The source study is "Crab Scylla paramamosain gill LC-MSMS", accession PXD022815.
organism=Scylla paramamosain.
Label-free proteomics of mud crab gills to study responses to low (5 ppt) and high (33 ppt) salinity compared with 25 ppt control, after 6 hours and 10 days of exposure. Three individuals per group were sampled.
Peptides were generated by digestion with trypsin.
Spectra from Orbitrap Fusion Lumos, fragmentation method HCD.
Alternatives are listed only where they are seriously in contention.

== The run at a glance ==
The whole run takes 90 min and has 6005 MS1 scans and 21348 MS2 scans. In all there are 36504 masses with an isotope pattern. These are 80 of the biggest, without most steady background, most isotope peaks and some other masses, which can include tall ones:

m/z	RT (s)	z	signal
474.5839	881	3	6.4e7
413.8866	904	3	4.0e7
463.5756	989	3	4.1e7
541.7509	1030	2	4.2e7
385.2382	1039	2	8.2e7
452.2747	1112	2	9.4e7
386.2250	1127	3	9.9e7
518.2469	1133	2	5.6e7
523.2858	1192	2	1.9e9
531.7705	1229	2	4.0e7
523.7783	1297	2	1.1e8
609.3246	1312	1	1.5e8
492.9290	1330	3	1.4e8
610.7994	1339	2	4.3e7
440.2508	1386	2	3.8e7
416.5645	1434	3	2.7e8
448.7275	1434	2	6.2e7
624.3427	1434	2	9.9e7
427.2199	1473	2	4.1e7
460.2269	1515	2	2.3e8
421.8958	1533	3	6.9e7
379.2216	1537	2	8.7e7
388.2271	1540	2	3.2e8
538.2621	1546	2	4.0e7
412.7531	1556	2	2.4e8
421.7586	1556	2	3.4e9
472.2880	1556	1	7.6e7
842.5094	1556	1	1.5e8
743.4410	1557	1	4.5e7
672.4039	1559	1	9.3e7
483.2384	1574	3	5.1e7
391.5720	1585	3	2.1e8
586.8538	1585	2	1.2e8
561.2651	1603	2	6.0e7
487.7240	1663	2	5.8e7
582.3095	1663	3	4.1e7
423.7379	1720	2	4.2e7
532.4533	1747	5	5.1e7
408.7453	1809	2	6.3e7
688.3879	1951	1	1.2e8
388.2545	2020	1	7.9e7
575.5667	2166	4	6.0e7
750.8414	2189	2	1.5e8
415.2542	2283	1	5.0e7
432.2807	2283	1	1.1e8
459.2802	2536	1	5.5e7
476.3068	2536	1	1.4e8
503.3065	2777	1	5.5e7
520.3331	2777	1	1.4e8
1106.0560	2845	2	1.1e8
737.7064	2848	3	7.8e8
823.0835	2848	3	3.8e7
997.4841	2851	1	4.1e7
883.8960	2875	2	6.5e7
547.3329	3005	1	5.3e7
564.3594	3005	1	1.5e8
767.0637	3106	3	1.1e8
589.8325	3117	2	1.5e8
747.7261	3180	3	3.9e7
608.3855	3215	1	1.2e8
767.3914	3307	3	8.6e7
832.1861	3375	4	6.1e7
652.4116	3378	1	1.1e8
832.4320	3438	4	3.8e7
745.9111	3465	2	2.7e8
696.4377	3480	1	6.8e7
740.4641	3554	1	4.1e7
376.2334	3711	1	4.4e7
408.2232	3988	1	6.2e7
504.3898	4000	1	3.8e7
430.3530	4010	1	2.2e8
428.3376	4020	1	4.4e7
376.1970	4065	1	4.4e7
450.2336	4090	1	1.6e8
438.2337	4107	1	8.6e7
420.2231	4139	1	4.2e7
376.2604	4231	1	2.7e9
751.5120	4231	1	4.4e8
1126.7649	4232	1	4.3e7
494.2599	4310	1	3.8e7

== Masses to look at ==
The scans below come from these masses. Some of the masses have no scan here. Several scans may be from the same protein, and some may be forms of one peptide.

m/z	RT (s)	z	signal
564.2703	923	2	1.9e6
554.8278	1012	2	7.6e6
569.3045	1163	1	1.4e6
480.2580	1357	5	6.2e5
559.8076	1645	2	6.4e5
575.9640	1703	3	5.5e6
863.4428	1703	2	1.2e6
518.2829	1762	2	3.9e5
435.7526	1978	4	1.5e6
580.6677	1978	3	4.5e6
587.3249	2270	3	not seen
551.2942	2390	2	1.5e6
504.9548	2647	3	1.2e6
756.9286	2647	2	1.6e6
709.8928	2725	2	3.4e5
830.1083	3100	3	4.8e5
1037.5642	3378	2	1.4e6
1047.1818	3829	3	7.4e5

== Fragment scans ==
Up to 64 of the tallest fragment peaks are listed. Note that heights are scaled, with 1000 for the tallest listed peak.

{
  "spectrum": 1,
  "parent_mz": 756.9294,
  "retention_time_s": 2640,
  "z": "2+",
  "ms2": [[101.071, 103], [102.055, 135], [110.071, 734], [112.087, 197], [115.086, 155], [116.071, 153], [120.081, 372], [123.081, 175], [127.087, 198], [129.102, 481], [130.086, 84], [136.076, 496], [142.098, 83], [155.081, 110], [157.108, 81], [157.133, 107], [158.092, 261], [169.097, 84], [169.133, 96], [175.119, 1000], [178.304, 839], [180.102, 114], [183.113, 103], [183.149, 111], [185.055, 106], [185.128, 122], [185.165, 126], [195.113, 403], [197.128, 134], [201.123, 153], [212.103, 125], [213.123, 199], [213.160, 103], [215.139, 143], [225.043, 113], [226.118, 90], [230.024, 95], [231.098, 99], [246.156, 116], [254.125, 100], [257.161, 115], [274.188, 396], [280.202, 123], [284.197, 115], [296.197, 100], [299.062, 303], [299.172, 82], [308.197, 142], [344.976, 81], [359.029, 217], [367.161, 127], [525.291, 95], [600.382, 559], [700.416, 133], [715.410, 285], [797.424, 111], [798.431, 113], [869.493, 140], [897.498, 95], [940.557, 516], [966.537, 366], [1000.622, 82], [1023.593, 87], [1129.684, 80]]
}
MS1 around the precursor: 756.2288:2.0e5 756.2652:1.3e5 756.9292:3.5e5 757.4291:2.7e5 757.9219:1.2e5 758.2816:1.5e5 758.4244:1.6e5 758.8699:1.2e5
Annotated peaks:
* 175.119 = y1 +R
* 274.188 = y2 +V
* 797.424 = b7
* 157.108 = y1-H2O
* 158.092 = y1-NH3
* 257.161 = y2-NH3
* 101.071 = imm. Q
* 102.055 = imm. E
* 112.087 = imm. R-NH3
* 798.431 = b7 iso1
Candidates, best first:
1. DNRQGLLVITEVR [90%]
Source protein: Basement membrane-specific heparan sulfate proteoglycan core protein (O3P69_003490, A0AAW0UMJ9)

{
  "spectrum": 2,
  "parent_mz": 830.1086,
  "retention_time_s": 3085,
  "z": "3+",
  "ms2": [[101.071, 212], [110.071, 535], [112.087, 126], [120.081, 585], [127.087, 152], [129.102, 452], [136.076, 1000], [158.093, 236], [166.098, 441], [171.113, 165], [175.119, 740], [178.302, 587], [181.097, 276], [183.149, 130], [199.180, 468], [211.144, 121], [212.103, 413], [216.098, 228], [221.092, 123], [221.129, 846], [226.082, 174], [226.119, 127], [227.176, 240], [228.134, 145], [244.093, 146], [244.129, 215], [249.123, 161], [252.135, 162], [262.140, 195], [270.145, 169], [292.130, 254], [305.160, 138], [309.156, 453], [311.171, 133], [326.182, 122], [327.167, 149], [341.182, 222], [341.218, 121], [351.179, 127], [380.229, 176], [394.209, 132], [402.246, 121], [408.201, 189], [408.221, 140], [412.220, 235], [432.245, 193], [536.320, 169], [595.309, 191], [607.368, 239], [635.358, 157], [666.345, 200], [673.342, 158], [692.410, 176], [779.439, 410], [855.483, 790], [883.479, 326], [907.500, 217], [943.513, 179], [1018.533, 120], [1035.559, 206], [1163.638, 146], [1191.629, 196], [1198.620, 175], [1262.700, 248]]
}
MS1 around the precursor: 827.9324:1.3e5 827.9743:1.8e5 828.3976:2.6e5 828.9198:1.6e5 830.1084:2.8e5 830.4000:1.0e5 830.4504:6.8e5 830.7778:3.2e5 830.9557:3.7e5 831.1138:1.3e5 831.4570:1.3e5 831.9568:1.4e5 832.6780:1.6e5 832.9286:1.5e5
Annotated peaks:
* 175.119 = y1 +R
* 536.320 = y4 +LTF
* 692.410 = y6 +GV
* 779.439 = y7 +S
* 907.500 = y8 +Q
* 1035.559 = y9 +Q
* 1198.620 = y10 +Y
* 249.123 = b2 +TF
* 673.342 = b6
* 883.479 = b8 +PL
* 1191.629 = b11 +PPN
* 158.093 = y1-NH3
* 305.160 = y2-NH3
* 1018.533 = y9-NH3
* 221.129 = a2
* 855.483 = a8
* 1163.638 = a11
* 226.119 = int(SGV-H2O)
* 244.129 = int(SGV)
* 309.156 = int(PPN)
* 311.171 = int(PNV)
* 408.221 = int(PPNV)
* 101.071 = imm. Q
* 112.087 = imm. R-NH3
* 120.081 = imm. F
* 136.076 = imm. Y
Candidates, best first:
1. TFGPNRPLPPNVYQQSGVLTFR [99%]
Source protein: Basement membrane-specific heparan sulfate proteoglycan core protein (O3P69_003490, A0AAW0UMJ9)

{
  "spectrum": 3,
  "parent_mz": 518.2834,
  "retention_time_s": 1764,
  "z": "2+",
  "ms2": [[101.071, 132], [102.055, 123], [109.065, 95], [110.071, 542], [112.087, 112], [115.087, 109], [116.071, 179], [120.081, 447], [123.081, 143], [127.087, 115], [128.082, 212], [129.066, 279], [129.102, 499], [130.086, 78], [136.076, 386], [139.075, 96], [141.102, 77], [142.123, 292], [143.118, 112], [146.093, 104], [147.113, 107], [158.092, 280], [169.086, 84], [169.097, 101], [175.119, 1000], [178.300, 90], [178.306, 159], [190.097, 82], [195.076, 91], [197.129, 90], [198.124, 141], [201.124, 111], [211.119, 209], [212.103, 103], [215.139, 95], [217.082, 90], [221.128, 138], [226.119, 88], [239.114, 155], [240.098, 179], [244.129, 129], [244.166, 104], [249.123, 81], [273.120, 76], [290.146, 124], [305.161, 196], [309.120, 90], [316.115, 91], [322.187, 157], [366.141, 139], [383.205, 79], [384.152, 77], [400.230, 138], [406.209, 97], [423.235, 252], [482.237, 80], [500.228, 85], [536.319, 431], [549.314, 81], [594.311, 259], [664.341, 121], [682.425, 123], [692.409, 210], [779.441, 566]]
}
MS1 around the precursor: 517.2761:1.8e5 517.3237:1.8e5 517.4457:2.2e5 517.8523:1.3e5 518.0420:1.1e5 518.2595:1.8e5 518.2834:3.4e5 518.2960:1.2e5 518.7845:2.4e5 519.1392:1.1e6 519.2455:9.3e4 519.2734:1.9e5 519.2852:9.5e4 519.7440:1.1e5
Relative to scan 2, this peptide measures about 1452.75 Da lighter. Recurring here: that scan's y1, y4, y6 and y7.
Annotated peaks:
* 175.119 = y1 +R
* 322.187 = y2 +F
* 423.235 = y3 +T
* 536.319 = y4 +L
* 692.409 = y6 +GV
* 779.441 = y7 +S
* 158.092 = y1-NH3
* 305.161 = y2-NH3
* 406.209 = y3-NH3
* 239.114 = b2-H2O
* 240.098 = b2-NH3
* 384.152 = b4-NH3
* 482.237 = b5-H2O
* 101.071 = a1
* 226.119 = int(SGV-H2O)
* 244.129 = int(SGV)
* 273.120 = int(QSG)
* 112.087 = imm. R-NH3
* 120.081 = imm. F
Candidates, best first:
1. QQSGVLTFR [99%]
Source protein: Basement membrane-specific heparan sulfate proteoglycan core protein (O3P69_003490, A0AAW0UMJ9)

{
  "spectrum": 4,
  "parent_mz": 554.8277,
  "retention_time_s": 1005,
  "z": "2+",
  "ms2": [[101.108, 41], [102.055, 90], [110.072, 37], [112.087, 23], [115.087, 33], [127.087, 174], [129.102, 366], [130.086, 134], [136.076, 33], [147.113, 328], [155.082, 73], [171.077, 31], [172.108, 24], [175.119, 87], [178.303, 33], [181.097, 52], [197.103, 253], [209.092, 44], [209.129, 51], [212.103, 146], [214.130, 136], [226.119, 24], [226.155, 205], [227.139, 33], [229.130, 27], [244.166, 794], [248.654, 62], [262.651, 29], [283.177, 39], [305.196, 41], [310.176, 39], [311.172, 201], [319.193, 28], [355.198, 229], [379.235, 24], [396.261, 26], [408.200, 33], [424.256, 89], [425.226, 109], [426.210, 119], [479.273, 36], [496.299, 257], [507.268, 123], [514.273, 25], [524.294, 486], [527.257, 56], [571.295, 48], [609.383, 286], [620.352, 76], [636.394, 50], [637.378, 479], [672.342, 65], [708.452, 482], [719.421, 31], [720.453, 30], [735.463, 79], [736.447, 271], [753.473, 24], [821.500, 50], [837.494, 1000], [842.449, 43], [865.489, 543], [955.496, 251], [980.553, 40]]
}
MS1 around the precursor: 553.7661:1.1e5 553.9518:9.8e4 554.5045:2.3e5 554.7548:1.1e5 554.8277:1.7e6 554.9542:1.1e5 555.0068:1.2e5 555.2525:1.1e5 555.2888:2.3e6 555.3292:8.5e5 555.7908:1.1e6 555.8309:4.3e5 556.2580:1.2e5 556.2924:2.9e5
Annotated peaks:
* 147.113 = y1 +K
* 244.166 = y2 +P
* 214.130 = b2 +GR
* 425.226 = b4 +PN
* 524.294 = b5 +V
* 262.651 = b5(2+)
* 637.378 = b6 +I
* 319.193 = b6(2+)
* 736.447 = b7 +V
* 865.489 = b8 +E
* 129.102 = y1-H2O
* 130.086 = y1-NH3
* 226.155 = y2-H2O
* 227.139 = y2-NH3
* 355.198 = y3-H2O
* 197.103 = b2-NH3
* 408.200 = b4-NH3
* 507.268 = b5-NH3
* 620.352 = b6-NH3
* 719.421 = b7-NH3
* 496.299 = a5
* 609.383 = a6
* 708.452 = a7
* 837.494 = a8
* 212.103 = int(PN)
* 311.172 = int(PNV)
* 424.256 = int(PNVI)
* 101.108 = imm. K
* 102.055 = imm. E
* 112.087 = imm. R-NH3
Candidates, best first:
1. GRPNVIVEPK [99%]
Source protein: Basement membrane-specific heparan sulfate proteoglycan core protein (O3P69_003490, A0AAW0UMJ9)

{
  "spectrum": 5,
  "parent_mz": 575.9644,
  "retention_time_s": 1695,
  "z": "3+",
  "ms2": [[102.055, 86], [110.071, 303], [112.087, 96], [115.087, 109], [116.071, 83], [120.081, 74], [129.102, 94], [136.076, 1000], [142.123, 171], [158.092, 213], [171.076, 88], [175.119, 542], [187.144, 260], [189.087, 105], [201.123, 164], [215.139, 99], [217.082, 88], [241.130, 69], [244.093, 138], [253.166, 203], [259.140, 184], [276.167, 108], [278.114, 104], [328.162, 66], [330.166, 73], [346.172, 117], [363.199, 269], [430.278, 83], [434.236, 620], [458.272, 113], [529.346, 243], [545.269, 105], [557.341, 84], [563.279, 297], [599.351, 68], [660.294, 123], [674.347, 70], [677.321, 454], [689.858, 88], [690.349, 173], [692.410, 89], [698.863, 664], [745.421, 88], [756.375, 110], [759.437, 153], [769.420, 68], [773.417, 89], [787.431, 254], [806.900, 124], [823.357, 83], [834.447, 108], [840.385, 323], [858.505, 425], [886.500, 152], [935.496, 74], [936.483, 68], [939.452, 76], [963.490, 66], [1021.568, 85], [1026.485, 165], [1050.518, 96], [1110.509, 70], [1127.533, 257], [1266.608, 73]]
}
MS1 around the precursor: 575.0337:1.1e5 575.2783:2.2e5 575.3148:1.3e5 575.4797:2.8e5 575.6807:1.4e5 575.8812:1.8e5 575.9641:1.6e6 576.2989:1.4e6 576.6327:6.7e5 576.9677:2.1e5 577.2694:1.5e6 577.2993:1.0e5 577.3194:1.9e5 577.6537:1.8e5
Annotated peaks:
* 175.119 = y1 +R
* 276.167 = y2 +T
* 363.199 = y3 +S
* 434.236 = y4 +A
* 563.279 = y5 +E
* 677.321 = y6 +N
* 840.385 = y7 +Y
* 939.452 = y8 +V
* 1026.485 = y9 +S
* 1127.533 = y10 +T
* 698.863 = y12(2+) +LR
* 756.375 = y13(2+) +D
* 806.900 = y14(2+) +T
* 215.139 = b2 +IT
* 330.166 = b3 +D
* 599.351 = b5 +LR
* 787.431 = b7 +TS
* 886.500 = b8 +V
* 158.092 = y1-NH3
* 259.140 = y2-NH3
* 346.172 = y3-NH3
* 545.269 = y5-H2O
* 660.294 = y6-NH3
* 823.357 = y7-NH3
* 1110.509 = y10-NH3
* 1266.608 = y11-NH3
* 689.858 = y12-H2O(2+)
* 690.349 = y12-NH3(2+)
* 769.420 = b7-H2O
* 187.144 = a2
* 759.437 = a7
* 858.505 = a8
* 171.076 = int(TS-H2O)
* 189.087 = int(TS)
* 217.082 = int(TD)
* 244.093 = int(NE)
* 278.114 = int(YN)
* 458.272 = int(LRTS)
* 102.055 = imm. E
* 112.087 = imm. R-NH3
* 136.076 = imm. Y
Candidates, best first:
1. ITDLRTSVYNEASTR [99%]
Source protein: Basement membrane-specific heparan sulfate proteoglycan core protein (O3P69_003490, A0AAW0UMJ9)

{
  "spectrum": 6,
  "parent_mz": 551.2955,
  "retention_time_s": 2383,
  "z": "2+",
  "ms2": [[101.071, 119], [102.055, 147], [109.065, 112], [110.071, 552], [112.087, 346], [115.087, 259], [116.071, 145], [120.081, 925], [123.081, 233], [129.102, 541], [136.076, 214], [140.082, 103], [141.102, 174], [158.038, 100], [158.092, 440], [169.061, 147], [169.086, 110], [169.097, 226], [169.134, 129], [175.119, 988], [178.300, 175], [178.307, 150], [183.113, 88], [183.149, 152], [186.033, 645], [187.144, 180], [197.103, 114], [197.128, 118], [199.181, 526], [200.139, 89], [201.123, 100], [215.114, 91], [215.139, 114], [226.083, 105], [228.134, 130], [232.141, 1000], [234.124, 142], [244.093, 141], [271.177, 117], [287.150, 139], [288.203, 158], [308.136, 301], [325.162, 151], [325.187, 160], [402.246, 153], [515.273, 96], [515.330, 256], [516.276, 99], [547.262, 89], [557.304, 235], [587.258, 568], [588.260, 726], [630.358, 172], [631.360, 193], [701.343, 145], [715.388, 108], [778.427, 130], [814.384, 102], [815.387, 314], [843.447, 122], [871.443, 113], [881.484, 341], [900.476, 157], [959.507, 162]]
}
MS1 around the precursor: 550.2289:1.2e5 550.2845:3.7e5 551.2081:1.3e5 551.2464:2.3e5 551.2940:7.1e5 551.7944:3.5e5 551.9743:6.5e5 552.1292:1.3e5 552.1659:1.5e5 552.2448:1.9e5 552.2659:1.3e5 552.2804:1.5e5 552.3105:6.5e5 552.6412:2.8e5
Annotated peaks:
* 175.119 = y1 +R
* 288.203 = y2 +L
* 402.246 = y3 +N
* 515.330 = y4 +I
* 630.358 = y5 +D
* 169.061 = b2 +[Gln->pyro-Glu]-QG
* 325.162 = b3 +R
* 587.258 = b5 +FD
* 814.384 = b7 +IN
* 158.092 = y1-NH3
* 271.177 = y2-NH3
* 308.136 = b3-NH3
* 101.071 = imm. Q
* 112.087 = imm. R-NH3
* 120.081 = imm. F
Candidates, best first:
1. [Gln->pyro-Glu]-QGRFDINLR [99%]
Source protein: Basement membrane-specific heparan sulfate proteoglycan core protein (O3P69_003490, A0AAW0UMJ9)

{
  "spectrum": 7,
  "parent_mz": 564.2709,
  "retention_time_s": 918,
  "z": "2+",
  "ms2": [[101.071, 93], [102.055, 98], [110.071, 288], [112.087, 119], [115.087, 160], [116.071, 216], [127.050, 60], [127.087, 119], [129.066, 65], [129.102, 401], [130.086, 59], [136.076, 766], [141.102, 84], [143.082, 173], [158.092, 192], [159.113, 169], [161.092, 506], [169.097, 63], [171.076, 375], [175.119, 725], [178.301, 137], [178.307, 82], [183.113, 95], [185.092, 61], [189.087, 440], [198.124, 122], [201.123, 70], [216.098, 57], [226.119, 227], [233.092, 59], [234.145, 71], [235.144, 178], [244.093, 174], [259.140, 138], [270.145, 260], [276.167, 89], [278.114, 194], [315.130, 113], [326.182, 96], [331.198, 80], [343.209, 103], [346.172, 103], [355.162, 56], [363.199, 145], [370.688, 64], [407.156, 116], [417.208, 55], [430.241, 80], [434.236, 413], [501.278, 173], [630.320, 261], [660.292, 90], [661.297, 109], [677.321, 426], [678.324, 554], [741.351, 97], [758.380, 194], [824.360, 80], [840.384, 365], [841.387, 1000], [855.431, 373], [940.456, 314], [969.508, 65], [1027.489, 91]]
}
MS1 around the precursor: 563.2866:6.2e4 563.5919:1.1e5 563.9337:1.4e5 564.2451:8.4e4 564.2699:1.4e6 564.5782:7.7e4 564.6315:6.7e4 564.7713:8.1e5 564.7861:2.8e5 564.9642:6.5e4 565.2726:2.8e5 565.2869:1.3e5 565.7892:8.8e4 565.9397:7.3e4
Relative to scan 5, the neutral mass is about 598.34 Da lighter. The peaks in common include that scan's y1, y2, y3, y4, y6 and y7. Shifted by that mass: scan 5's b7 to 189.087 (b2 here).
Annotated peaks:
* 175.119 = y1 +R
* 276.167 = y2 +T
* 363.199 = y3 +S
* 434.236 = y4 +A
* 677.321 = y6 +NE
* 840.384 = y7 +Y
* 189.087 = b2 +TS
* 158.092 = y1-NH3
* 259.140 = y2-NH3
* 346.172 = y3-NH3
* 417.208 = y4-NH3
* 660.292 = y6-NH3
* 171.076 = b2-H2O
* 270.145 = b3-H2O
* 161.092 = a2
* 315.130 = int(NEA)
* 407.156 = int(YNE)
* 102.055 = imm. E
* 112.087 = imm. R-NH3
* 136.076 = imm. Y
Candidates, best first:
1. TSVYNEASTR [99%]
Source protein: Basement membrane-specific heparan sulfate proteoglycan core protein (O3P69_003490, A0AAW0UMJ9)

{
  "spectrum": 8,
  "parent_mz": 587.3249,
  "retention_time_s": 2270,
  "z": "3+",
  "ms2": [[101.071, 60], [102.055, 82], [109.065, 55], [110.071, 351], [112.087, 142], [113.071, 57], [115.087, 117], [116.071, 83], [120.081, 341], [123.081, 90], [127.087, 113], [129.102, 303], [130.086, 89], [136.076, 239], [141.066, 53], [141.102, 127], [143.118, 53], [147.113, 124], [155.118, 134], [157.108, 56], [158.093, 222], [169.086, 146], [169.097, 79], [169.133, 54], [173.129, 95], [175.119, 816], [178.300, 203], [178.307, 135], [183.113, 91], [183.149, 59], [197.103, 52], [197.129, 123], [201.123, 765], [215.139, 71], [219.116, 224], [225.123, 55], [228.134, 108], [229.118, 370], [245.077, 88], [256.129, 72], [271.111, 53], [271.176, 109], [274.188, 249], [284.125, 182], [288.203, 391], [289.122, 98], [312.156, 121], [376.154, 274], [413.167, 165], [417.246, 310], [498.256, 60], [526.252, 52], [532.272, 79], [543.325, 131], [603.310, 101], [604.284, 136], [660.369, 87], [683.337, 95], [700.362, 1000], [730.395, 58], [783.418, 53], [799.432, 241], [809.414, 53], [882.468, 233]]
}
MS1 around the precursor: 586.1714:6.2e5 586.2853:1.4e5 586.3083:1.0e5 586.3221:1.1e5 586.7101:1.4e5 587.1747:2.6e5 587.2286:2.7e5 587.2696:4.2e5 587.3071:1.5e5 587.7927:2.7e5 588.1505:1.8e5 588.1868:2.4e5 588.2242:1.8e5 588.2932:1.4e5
Annotated peaks:
* 175.119 = y1 +R
* 274.188 = y2 +V
* 660.369 = y6
* 604.284 = b5
* 157.108 = y1-H2O
* 799.432 = y7-NH3
* 101.071 = a1
* 158.093 = a2
* 102.055 = imm. E
* 112.087 = imm. R-NH3
* 120.081 = imm. F
Candidates, best first:
1. QGRFDINLRGSLEVR [70%]
Source protein: Basement membrane-specific heparan sulfate proteoglycan core protein (O3P69_003490, A0AAW0UMJ9), if the peptide is right
Probable second peptide in the scan: DIM[Oxidation]VPADELR (2+, m/z 587.79): b2 229.118, y2 288.203, b3 376.154, y3 417.246, y4 532.272, y5 603.310, y6 700.362

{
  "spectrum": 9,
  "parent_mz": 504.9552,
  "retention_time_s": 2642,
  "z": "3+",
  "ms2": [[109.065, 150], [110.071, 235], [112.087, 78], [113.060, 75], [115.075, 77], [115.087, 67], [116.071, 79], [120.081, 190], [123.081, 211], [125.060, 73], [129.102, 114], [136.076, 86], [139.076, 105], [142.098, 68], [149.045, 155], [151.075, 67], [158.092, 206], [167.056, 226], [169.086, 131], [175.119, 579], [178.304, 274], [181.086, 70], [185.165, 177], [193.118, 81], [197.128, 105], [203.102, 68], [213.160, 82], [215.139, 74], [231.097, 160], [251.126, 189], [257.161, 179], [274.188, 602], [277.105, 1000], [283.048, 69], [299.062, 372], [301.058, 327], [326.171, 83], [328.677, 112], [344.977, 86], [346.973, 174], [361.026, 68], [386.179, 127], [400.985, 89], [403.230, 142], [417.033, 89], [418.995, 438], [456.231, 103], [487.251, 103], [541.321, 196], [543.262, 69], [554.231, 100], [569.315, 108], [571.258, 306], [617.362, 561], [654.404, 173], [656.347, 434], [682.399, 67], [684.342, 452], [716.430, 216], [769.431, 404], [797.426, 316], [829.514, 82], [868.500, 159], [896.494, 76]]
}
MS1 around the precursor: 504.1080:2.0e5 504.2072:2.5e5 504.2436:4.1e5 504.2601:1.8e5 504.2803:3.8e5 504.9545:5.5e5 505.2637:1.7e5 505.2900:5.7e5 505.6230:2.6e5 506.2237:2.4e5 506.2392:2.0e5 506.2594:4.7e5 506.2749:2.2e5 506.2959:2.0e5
Same neutral mass as scan 1, in a different charge state and at about the same time. Recurring here: that scan's b7, y1 and y2.
Annotated peaks:
* 175.119 = y1 +R
* 274.188 = y2 +V
* 403.230 = y3 +E
* 617.362 = y5 +IT
* 716.430 = y6 +V
* 829.514 = y7 +L
* 386.179 = b3 +DNR
* 571.258 = b5 +QG
* 684.342 = b6 +L
* 797.426 = b7 +L
* 896.494 = b8 +V
* 158.092 = y1-NH3
* 257.161 = y2-NH3
* 487.251 = y4-NH3
* 554.231 = b5-NH3
* 543.262 = a5
* 656.347 = a6
* 769.431 = a7
* 868.500 = a8
* 456.231 = int(NRQG)
* 112.087 = imm. R-NH3
Candidates, best first:
1. DNRQGLLVITEVR [99%]
Source protein: Basement membrane-specific heparan sulfate proteoglycan core protein (O3P69_003490, A0AAW0UMJ9)

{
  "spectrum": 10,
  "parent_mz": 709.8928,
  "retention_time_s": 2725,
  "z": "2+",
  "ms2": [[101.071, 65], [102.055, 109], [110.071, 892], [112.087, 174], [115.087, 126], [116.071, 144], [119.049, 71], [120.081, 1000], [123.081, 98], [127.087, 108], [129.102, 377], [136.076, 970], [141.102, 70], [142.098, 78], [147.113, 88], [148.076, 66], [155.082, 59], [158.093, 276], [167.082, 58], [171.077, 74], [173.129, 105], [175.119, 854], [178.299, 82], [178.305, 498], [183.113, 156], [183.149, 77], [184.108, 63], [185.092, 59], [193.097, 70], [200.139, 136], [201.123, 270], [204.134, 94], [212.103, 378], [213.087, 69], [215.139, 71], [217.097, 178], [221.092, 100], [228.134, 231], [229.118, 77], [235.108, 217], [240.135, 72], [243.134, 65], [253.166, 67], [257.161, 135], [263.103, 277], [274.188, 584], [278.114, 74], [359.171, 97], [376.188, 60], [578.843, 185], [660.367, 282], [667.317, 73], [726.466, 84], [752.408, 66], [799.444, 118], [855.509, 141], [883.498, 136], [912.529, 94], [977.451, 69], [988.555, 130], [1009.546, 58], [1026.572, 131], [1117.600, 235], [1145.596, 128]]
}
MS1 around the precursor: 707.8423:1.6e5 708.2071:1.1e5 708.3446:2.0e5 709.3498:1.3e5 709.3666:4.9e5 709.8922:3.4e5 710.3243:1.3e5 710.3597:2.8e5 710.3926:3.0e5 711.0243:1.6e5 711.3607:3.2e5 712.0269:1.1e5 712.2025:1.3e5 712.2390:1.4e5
Annotated peaks:
* 175.119 = y1 +R
* 274.188 = y2 +V
* 660.367 = y6
* 578.843 = y10(2+)
* 263.103 = b2 +FD
* 376.188 = b3 +I
* 1145.596 = b10
* 158.093 = y1-NH3
* 257.161 = y2-NH3
* 799.444 = y7-NH3
* 912.529 = y8-NH3
* 1026.572 = y9-NH3
* 235.108 = a2
* 1117.600 = a10
* 102.055 = imm. E
* 112.087 = imm. R-NH3
* 120.081 = imm. F
Candidates, best first:
1. FDINLRGSLEVR [90%]
Source protein: Basement membrane-specific heparan sulfate proteoglycan core protein (O3P69_003490, A0AAW0UMJ9)

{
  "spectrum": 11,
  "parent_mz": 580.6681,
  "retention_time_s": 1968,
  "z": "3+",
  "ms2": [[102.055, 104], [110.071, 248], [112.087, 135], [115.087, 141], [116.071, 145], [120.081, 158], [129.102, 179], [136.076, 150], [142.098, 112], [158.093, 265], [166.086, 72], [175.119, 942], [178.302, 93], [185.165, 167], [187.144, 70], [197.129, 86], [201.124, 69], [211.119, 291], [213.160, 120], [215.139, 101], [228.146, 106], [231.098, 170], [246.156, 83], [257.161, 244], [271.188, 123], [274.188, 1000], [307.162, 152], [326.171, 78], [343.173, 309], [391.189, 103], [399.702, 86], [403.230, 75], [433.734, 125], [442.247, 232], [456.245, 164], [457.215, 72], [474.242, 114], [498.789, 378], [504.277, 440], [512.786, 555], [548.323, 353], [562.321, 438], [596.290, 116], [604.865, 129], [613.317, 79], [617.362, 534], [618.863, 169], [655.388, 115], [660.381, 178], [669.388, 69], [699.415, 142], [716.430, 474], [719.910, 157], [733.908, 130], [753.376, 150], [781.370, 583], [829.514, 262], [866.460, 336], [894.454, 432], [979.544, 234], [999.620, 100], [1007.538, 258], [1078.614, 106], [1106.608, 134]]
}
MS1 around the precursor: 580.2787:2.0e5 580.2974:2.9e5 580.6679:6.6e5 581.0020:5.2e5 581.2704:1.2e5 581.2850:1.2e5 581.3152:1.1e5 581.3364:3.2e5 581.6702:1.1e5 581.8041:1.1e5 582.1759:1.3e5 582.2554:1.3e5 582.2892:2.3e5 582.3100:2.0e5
Relative to scan 9, this peptide measures about 227.14 Da heavier. Recurring here: that scan's y1, y2, y3, y5, y6 and y7. Moved by the same mass: scan 9's b3 to 613.317 (b5 here).
Annotated peaks:
* 175.119 = y1 +R
* 274.188 = y2 +V
* 403.230 = y3 +E
* 504.277 = y4 +T
* 617.362 = y5 +I
* 716.430 = y6 +V
* 829.514 = y7 +L
* 999.620 = y9 +GL
* 699.415 = y12(2+) +NRQ
* 228.146 = b2 +AR
* 343.173 = b3 +D
* 457.215 = b4 +N
* 613.317 = b5 +R
* 307.162 = b5(2+)
* 399.702 = b7(2+) +QG
* 456.245 = b8(2+) +L
* 512.786 = b9(2+) +L
* 562.321 = b10(2+) +V
* 618.863 = b11(2+) +I
* 669.388 = b12(2+) +T
* 733.908 = b13(2+) +E
* 158.093 = y1-NH3
* 257.161 = y2-NH3
* 211.119 = b2-NH3
* 596.290 = b5-NH3
* 781.370 = b7-NH3
* 391.189 = b7-NH3(2+)
* 894.454 = b8-NH3
* 1007.538 = b9-NH3
* 1106.608 = b10-NH3
* 660.381 = b12-H2O(2+)
* 185.165 = int(LV-CO)
* 187.144 = int(IT-CO)
* 197.129 = int(IT-H2O)
* 213.160 = int(LV)
* 215.139 = int(IT)
* 231.098 = int(TE)
* 102.055 = imm. E
* 112.087 = imm. R-NH3
Candidates, best first:
1. ARDNRQGLLVITEVR [99%]
Source protein: Basement membrane-specific heparan sulfate proteoglycan core protein (O3P69_003490, A0AAW0UMJ9)

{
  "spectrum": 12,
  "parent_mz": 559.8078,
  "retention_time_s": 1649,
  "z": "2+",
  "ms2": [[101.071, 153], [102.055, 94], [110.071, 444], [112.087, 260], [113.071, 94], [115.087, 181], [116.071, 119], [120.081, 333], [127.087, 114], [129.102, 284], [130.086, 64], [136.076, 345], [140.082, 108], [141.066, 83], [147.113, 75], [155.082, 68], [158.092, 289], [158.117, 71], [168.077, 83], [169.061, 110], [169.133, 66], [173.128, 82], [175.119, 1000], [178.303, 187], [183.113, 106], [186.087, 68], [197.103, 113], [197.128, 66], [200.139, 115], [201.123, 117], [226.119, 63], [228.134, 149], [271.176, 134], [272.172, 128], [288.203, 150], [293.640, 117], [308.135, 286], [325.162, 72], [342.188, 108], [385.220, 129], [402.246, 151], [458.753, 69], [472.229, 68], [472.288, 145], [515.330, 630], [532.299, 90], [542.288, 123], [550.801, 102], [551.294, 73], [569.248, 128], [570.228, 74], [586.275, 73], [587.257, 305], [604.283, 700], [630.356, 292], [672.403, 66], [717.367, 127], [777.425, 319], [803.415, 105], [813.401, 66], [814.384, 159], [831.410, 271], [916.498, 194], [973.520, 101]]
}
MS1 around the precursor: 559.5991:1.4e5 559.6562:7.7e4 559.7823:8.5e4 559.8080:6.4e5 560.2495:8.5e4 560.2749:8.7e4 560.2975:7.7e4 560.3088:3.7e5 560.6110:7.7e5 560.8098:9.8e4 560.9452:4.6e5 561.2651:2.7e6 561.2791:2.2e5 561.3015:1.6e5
Against scan 6, this peptide measures about 17.02 Da heavier. Shared peaks include that scan's y1, y2, y3, y4 and y5. Shifted by that mass: scan 6's b2 to 186.087, b3 to 342.188, b5 to 604.283, b7 to 831.410.
Annotated peaks:
* 175.119 = y1 +R
* 288.203 = y2 +L
* 402.246 = y3 +N
* 515.330 = y4 +I
* 630.356 = y5 +D
* 777.425 = y6 +F
* 186.087 = b2 +QG
* 342.188 = b3 +R
* 604.283 = b5 +FD
* 717.367 = b6 +I
* 831.410 = b7 +N
* 271.176 = y2-NH3
* 385.220 = y3-NH3
* 916.498 = y7-NH3
* 458.753 = y7-NH3(2+)
* 973.520 = y8-NH3
* 168.077 = b2-H2O
* 169.061 = b2-NH3
* 325.162 = b3-NH3
* 472.229 = b4-NH3
* 586.275 = b5-H2O
* 587.257 = b5-NH3
* 293.640 = b5-H2O(2+)
* 813.401 = b7-H2O
* 814.384 = b7-NH3
* 101.071 = a1
* 158.092 = a2
* 803.415 = a7
* 550.801 = precursor-H2O(2+)
* 551.294 = precursor-NH3(2+)
* 200.139 = int(IN-CO)
* 228.134 = int(IN)
* 112.087 = imm. R-NH3
* 120.081 = imm. F
Candidates, best first:
1. QGRFDINLR [99%]
Source protein: Basement membrane-specific heparan sulfate proteoglycan core protein (O3P69_003490, A0AAW0UMJ9)

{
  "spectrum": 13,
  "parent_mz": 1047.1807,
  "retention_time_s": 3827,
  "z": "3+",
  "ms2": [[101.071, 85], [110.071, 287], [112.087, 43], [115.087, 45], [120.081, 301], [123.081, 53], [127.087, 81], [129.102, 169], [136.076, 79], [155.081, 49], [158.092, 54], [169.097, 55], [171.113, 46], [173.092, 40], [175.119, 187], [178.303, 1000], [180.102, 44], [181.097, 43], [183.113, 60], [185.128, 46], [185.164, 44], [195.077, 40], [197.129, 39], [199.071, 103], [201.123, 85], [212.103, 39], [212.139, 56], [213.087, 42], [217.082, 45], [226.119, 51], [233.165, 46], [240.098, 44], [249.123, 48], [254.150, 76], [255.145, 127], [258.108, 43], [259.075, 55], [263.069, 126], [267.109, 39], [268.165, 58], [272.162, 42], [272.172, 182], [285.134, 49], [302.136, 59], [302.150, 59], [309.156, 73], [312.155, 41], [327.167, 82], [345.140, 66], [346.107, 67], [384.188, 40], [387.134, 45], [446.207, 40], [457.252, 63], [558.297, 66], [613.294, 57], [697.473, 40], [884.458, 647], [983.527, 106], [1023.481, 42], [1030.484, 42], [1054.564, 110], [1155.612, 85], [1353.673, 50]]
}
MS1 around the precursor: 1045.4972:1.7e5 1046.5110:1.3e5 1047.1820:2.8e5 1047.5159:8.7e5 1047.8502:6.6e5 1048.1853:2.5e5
Annotated peaks:
* 175.119 = y1 +R
* 272.172 = y2 +P
* 457.252 = y4 +GQ
* 558.297 = y5 +T
* 884.458 = y8 +PTQ
* 983.527 = y9 +V
* 1054.564 = y10 +A
* 1155.612 = y11 +T
* 173.092 = b2 +AT
* 158.092 = y1-NH3
* 255.145 = y2-NH3
* 1353.673 = y13-CH4SO
* 155.081 = b2-H2O
* 268.165 = b3-H2O
* 1030.484 = b10-H2O
* 254.150 = int(VAT-H2O)
* 272.162 = int(VAT)
* 302.136 = int(SDV)
* 309.156 = int(PTQ-H2O)
* 327.167 = int(PTQ)
* 345.140 = int(SEQ)
* 384.188 = int(TGQP)
* 446.207 = int(QM[Oxidation]VA)
* 613.294 = int(PTQTGQ)
* 101.071 = imm. Q
* 112.087 = imm. R-NH3
* 120.081 = imm. F
Candidates, best first:
1. ATLSEQM[Oxidation]VATFLSDVIM[Oxidation]DTAVPTQTGQPR [90%]
Source protein: Basement membrane-specific heparan sulfate proteoglycan core protein (O3P69_003490, A0AAW0UMJ9)

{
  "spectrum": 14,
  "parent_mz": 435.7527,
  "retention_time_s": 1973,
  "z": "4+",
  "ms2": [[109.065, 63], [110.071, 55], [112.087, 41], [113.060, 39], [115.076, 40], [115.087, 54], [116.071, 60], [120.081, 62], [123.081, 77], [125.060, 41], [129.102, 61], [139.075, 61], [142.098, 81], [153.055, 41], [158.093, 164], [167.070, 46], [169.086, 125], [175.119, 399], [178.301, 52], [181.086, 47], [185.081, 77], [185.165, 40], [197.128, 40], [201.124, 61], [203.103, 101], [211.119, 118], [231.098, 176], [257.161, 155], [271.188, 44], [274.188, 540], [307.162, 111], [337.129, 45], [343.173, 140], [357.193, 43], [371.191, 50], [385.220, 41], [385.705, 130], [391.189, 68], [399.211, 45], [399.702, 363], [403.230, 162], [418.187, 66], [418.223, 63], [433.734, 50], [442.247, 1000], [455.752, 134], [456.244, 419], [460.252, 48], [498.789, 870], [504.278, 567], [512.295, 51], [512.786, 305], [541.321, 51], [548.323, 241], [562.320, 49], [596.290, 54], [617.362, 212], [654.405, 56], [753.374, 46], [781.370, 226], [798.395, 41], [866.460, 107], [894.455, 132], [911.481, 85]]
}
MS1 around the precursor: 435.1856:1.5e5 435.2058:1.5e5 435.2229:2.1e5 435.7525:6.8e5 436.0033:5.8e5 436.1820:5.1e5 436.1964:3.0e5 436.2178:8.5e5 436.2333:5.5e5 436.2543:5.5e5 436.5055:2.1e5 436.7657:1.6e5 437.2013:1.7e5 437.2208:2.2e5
The same neutral mass as scan 11, at another charge and at about the same time. The peaks in common include that scan's b8(2+), b9(2+), b10(2+), y1, y2, y3, y4 and y5.
Annotated peaks:
* 175.119 = y1 +R
* 274.188 = y2 +V
* 403.230 = y3 +E
* 504.278 = y4 +T
* 617.362 = y5 +I
* 343.173 = b3 +ARD
* 307.162 = b5(2+) +NR
* 371.191 = b6(2+) +Q
* 798.395 = b7 +G
* 399.702 = b7(2+)
* 911.481 = b8 +L
* 456.244 = b8(2+)
* 512.786 = b9(2+) +L
* 562.320 = b10(2+) +V
* 158.093 = y1-NH3
* 257.161 = y2-NH3
* 385.220 = y3-H2O
* 211.119 = b2-NH3
* 596.290 = b5-NH3
* 781.370 = b7-NH3
* 391.189 = b7-NH3(2+)
* 894.455 = b8-NH3
* 203.103 = int(TE-CO)
* 231.098 = int(TE)
* 399.211 = int(NRQ)
* 112.087 = imm. R-NH3
Candidates, best first:
1. ARDNRQGLLVITEVR [99%]
Source protein: Basement membrane-specific heparan sulfate proteoglycan core protein (O3P69_003490, A0AAW0UMJ9)

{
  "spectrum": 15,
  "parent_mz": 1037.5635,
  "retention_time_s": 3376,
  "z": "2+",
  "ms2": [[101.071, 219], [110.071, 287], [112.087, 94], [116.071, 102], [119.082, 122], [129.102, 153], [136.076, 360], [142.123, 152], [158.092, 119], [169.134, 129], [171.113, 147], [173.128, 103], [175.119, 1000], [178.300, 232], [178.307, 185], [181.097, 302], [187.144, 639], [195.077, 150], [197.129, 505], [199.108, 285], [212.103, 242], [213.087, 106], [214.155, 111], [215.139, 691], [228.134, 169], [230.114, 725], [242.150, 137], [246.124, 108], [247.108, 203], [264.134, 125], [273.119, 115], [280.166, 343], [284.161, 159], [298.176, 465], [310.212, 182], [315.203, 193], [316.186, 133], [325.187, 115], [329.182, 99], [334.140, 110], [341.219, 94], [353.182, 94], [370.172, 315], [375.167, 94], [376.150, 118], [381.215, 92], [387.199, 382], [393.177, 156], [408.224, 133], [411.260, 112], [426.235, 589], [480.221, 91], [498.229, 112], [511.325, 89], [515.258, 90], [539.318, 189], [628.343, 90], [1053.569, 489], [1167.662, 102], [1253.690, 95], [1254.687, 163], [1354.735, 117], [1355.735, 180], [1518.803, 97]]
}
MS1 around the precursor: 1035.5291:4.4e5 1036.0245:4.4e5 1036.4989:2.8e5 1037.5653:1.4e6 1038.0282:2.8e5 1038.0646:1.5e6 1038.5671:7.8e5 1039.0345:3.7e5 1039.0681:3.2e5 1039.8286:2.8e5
Annotated peaks:
* 175.119 = y1 +R
* 387.199 = y3 +PD
* 515.258 = y4 +Q
* 628.343 = y5 +I
* 1053.569 = y9
* 1253.690 = y11 +SL
* 1354.735 = y12 +T
* 215.139 = b2 +IT
* 158.092 = y1-NH3
* 273.119 = y2-NH3
* 370.172 = y3-NH3
* 498.229 = y4-NH3
* 197.129 = b2-H2O
* 310.212 = b3-H2O
* 411.260 = b4-H2O
* 539.318 = b5-H2O
* 187.144 = a2
* 171.113 = int(PT-CO)
* 181.097 = int(PT-H2O)
* 199.108 = int(PT)
* 212.103 = int(TQ-H2O)
* 213.087 = int(PD)
* 214.155 = int(QI-CO)
* 228.134 = int(VQ)
* 230.114 = int(TQ)
* 242.150 = int(QI)
* 280.166 = int(SLP-H2O)
* 298.176 = int(SLP)
* 316.186 = int(TIT)
* 329.182 = int(TVQ)
* 341.219 = int(VQI)
* 375.167 = int(TQY-H2O)
* 393.177 = int(TQY)
* 426.235 = int(PTVQ)
* 101.071 = imm. Q
* 112.087 = imm. R-NH3
* 136.076 = imm. Y
* 1355.735 = y12 iso1
Candidates, best first:
1. ITITQYTSLPTVQIQPDR [90%]
Source protein: Basement membrane-specific heparan sulfate proteoglycan core protein (O3P69_003490, A0AAW0UMJ9)

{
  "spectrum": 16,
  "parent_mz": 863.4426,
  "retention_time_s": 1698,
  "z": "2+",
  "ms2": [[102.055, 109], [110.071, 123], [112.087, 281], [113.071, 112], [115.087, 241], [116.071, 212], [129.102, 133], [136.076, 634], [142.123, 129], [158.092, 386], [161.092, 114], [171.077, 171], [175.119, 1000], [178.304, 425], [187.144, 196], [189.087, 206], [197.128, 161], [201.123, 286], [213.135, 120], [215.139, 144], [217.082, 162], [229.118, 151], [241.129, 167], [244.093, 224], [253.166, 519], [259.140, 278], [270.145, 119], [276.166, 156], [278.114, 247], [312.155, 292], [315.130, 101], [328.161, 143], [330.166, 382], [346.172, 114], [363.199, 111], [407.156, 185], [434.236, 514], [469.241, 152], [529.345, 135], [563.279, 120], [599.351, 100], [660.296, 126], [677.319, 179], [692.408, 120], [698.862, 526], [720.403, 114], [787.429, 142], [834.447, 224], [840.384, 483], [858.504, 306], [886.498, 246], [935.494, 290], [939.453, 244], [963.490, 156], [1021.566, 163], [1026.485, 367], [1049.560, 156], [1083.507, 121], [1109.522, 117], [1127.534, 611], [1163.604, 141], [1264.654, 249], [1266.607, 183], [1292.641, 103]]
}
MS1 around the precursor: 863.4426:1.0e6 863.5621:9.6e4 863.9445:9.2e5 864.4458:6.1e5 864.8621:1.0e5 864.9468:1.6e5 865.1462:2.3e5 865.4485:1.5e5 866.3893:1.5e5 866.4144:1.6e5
Same neutral mass as scan 5, in a different charge state and at about the same time. Shared peaks include that scan's y4, y5, y6, y7, y8, y9, y10 and y12(2+).
Annotated peaks:
* 175.119 = y1 +R
* 276.166 = y2 +T
* 363.199 = y3 +S
* 434.236 = y4 +A
* 563.279 = y5 +E
* 677.319 = y6 +N
* 840.384 = y7 +Y
* 939.453 = y8 +V
* 1026.485 = y9 +S
* 1127.534 = y10 +T
* 698.862 = y12(2+) +LR
* 215.139 = b2 +IT
* 330.166 = b3 +D
* 599.351 = b5 +LR
* 787.429 = b7 +TS
* 886.498 = b8 +V
* 1049.560 = b9 +Y
* 1163.604 = b10 +N
* 1292.641 = b11 +E
* 158.092 = y1-NH3
* 259.140 = y2-NH3
* 346.172 = y3-NH3
* 660.296 = y6-NH3
* 1109.522 = y10-H2O
* 1266.607 = y11-NH3
* 197.128 = b2-H2O
* 312.155 = b3-H2O
* 187.144 = a2
* 858.504 = a8
* 1021.566 = a9
* 1264.654 = a11
* 161.092 = int(TS-CO)
* 171.077 = int(TS-H2O)
* 189.087 = int(TS)
* 201.123 = int(DL-CO)
* 217.082 = int(TD)
* 229.118 = int(DL)
* 244.093 = int(NE)
* 278.114 = int(YN)
* 315.130 = int(NEA)
* 407.156 = int(YNE)
* 102.055 = imm. E
* 112.087 = imm. R-NH3
* 136.076 = imm. Y
Candidates, best first:
1. ITDLRTSVYNEASTR [99%]
Source protein: Basement membrane-specific heparan sulfate proteoglycan core protein (O3P69_003490, A0AAW0UMJ9)

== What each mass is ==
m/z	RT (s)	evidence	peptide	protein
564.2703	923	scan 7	TSVYNEASTR	Basement membrane-specific heparan sulfate proteoglycan core protein (A0AAW0UMJ9)
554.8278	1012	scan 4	GRPNVIVEPK	Basement membrane-specific heparan sulfate proteoglycan core protein (A0AAW0UMJ9)
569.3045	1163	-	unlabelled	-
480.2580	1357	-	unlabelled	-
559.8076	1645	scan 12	QGRFDINLR	Basement membrane-specific heparan sulfate proteoglycan core protein (A0AAW0UMJ9)
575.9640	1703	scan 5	ITDLRTSVYNEASTR	Basement membrane-specific heparan sulfate proteoglycan core protein (A0AAW0UMJ9)
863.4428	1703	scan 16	ITDLRTSVYNEASTR	Basement membrane-specific heparan sulfate proteoglycan core protein (A0AAW0UMJ9)
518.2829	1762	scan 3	QQSGVLTFR	Basement membrane-specific heparan sulfate proteoglycan core protein (A0AAW0UMJ9)
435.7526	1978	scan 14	ARDNRQGLLVITEVR	Basement membrane-specific heparan sulfate proteoglycan core protein (A0AAW0UMJ9)
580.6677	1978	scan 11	ARDNRQGLLVITEVR	Basement membrane-specific heparan sulfate proteoglycan core protein (A0AAW0UMJ9)
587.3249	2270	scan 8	QGRFDINLRGSLEVR (uncertain)	Basement membrane-specific heparan sulfate proteoglycan core protein (A0AAW0UMJ9), if the peptide is right
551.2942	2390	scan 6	[Gln->pyro-Glu]-QGRFDINLR	Basement membrane-specific heparan sulfate proteoglycan core protein (A0AAW0UMJ9)
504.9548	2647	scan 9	DNRQGLLVITEVR	Basement membrane-specific heparan sulfate proteoglycan core protein (A0AAW0UMJ9)
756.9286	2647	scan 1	DNRQGLLVITEVR	Basement membrane-specific heparan sulfate proteoglycan core protein (A0AAW0UMJ9)
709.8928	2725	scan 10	FDINLRGSLEVR	Basement membrane-specific heparan sulfate proteoglycan core protein (A0AAW0UMJ9)
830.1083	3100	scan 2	TFGPNRPLPPNVYQQSGVLTFR	Basement membrane-specific heparan sulfate proteoglycan core protein (A0AAW0UMJ9)
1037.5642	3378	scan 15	ITITQYTSLPTVQIQPDR	Basement membrane-specific heparan sulfate proteoglycan core protein (A0AAW0UMJ9)
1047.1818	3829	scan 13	ATLSEQM[Oxidation]VATFLSDVIM[Oxidation]DTAVPTQTGQPR	Basement membrane-specific heparan sulfate proteoglycan core protein (A0AAW0UMJ9)

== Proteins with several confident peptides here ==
- Scans 1, 2, 3, 4, 5, 6, 7, 9, 10, 11, 12, 13, 14, 15 and 16: 11 peptides of Basement membrane-specific heparan sulfate proteoglycan core protein (O3P69_003490, A0AAW0UMJ9). These scans cover residues 905-933, 1065-1079, 1109-1133, 1147-1168 and 1275-1307 of its 2735 residues. Scan 8 may belong here too.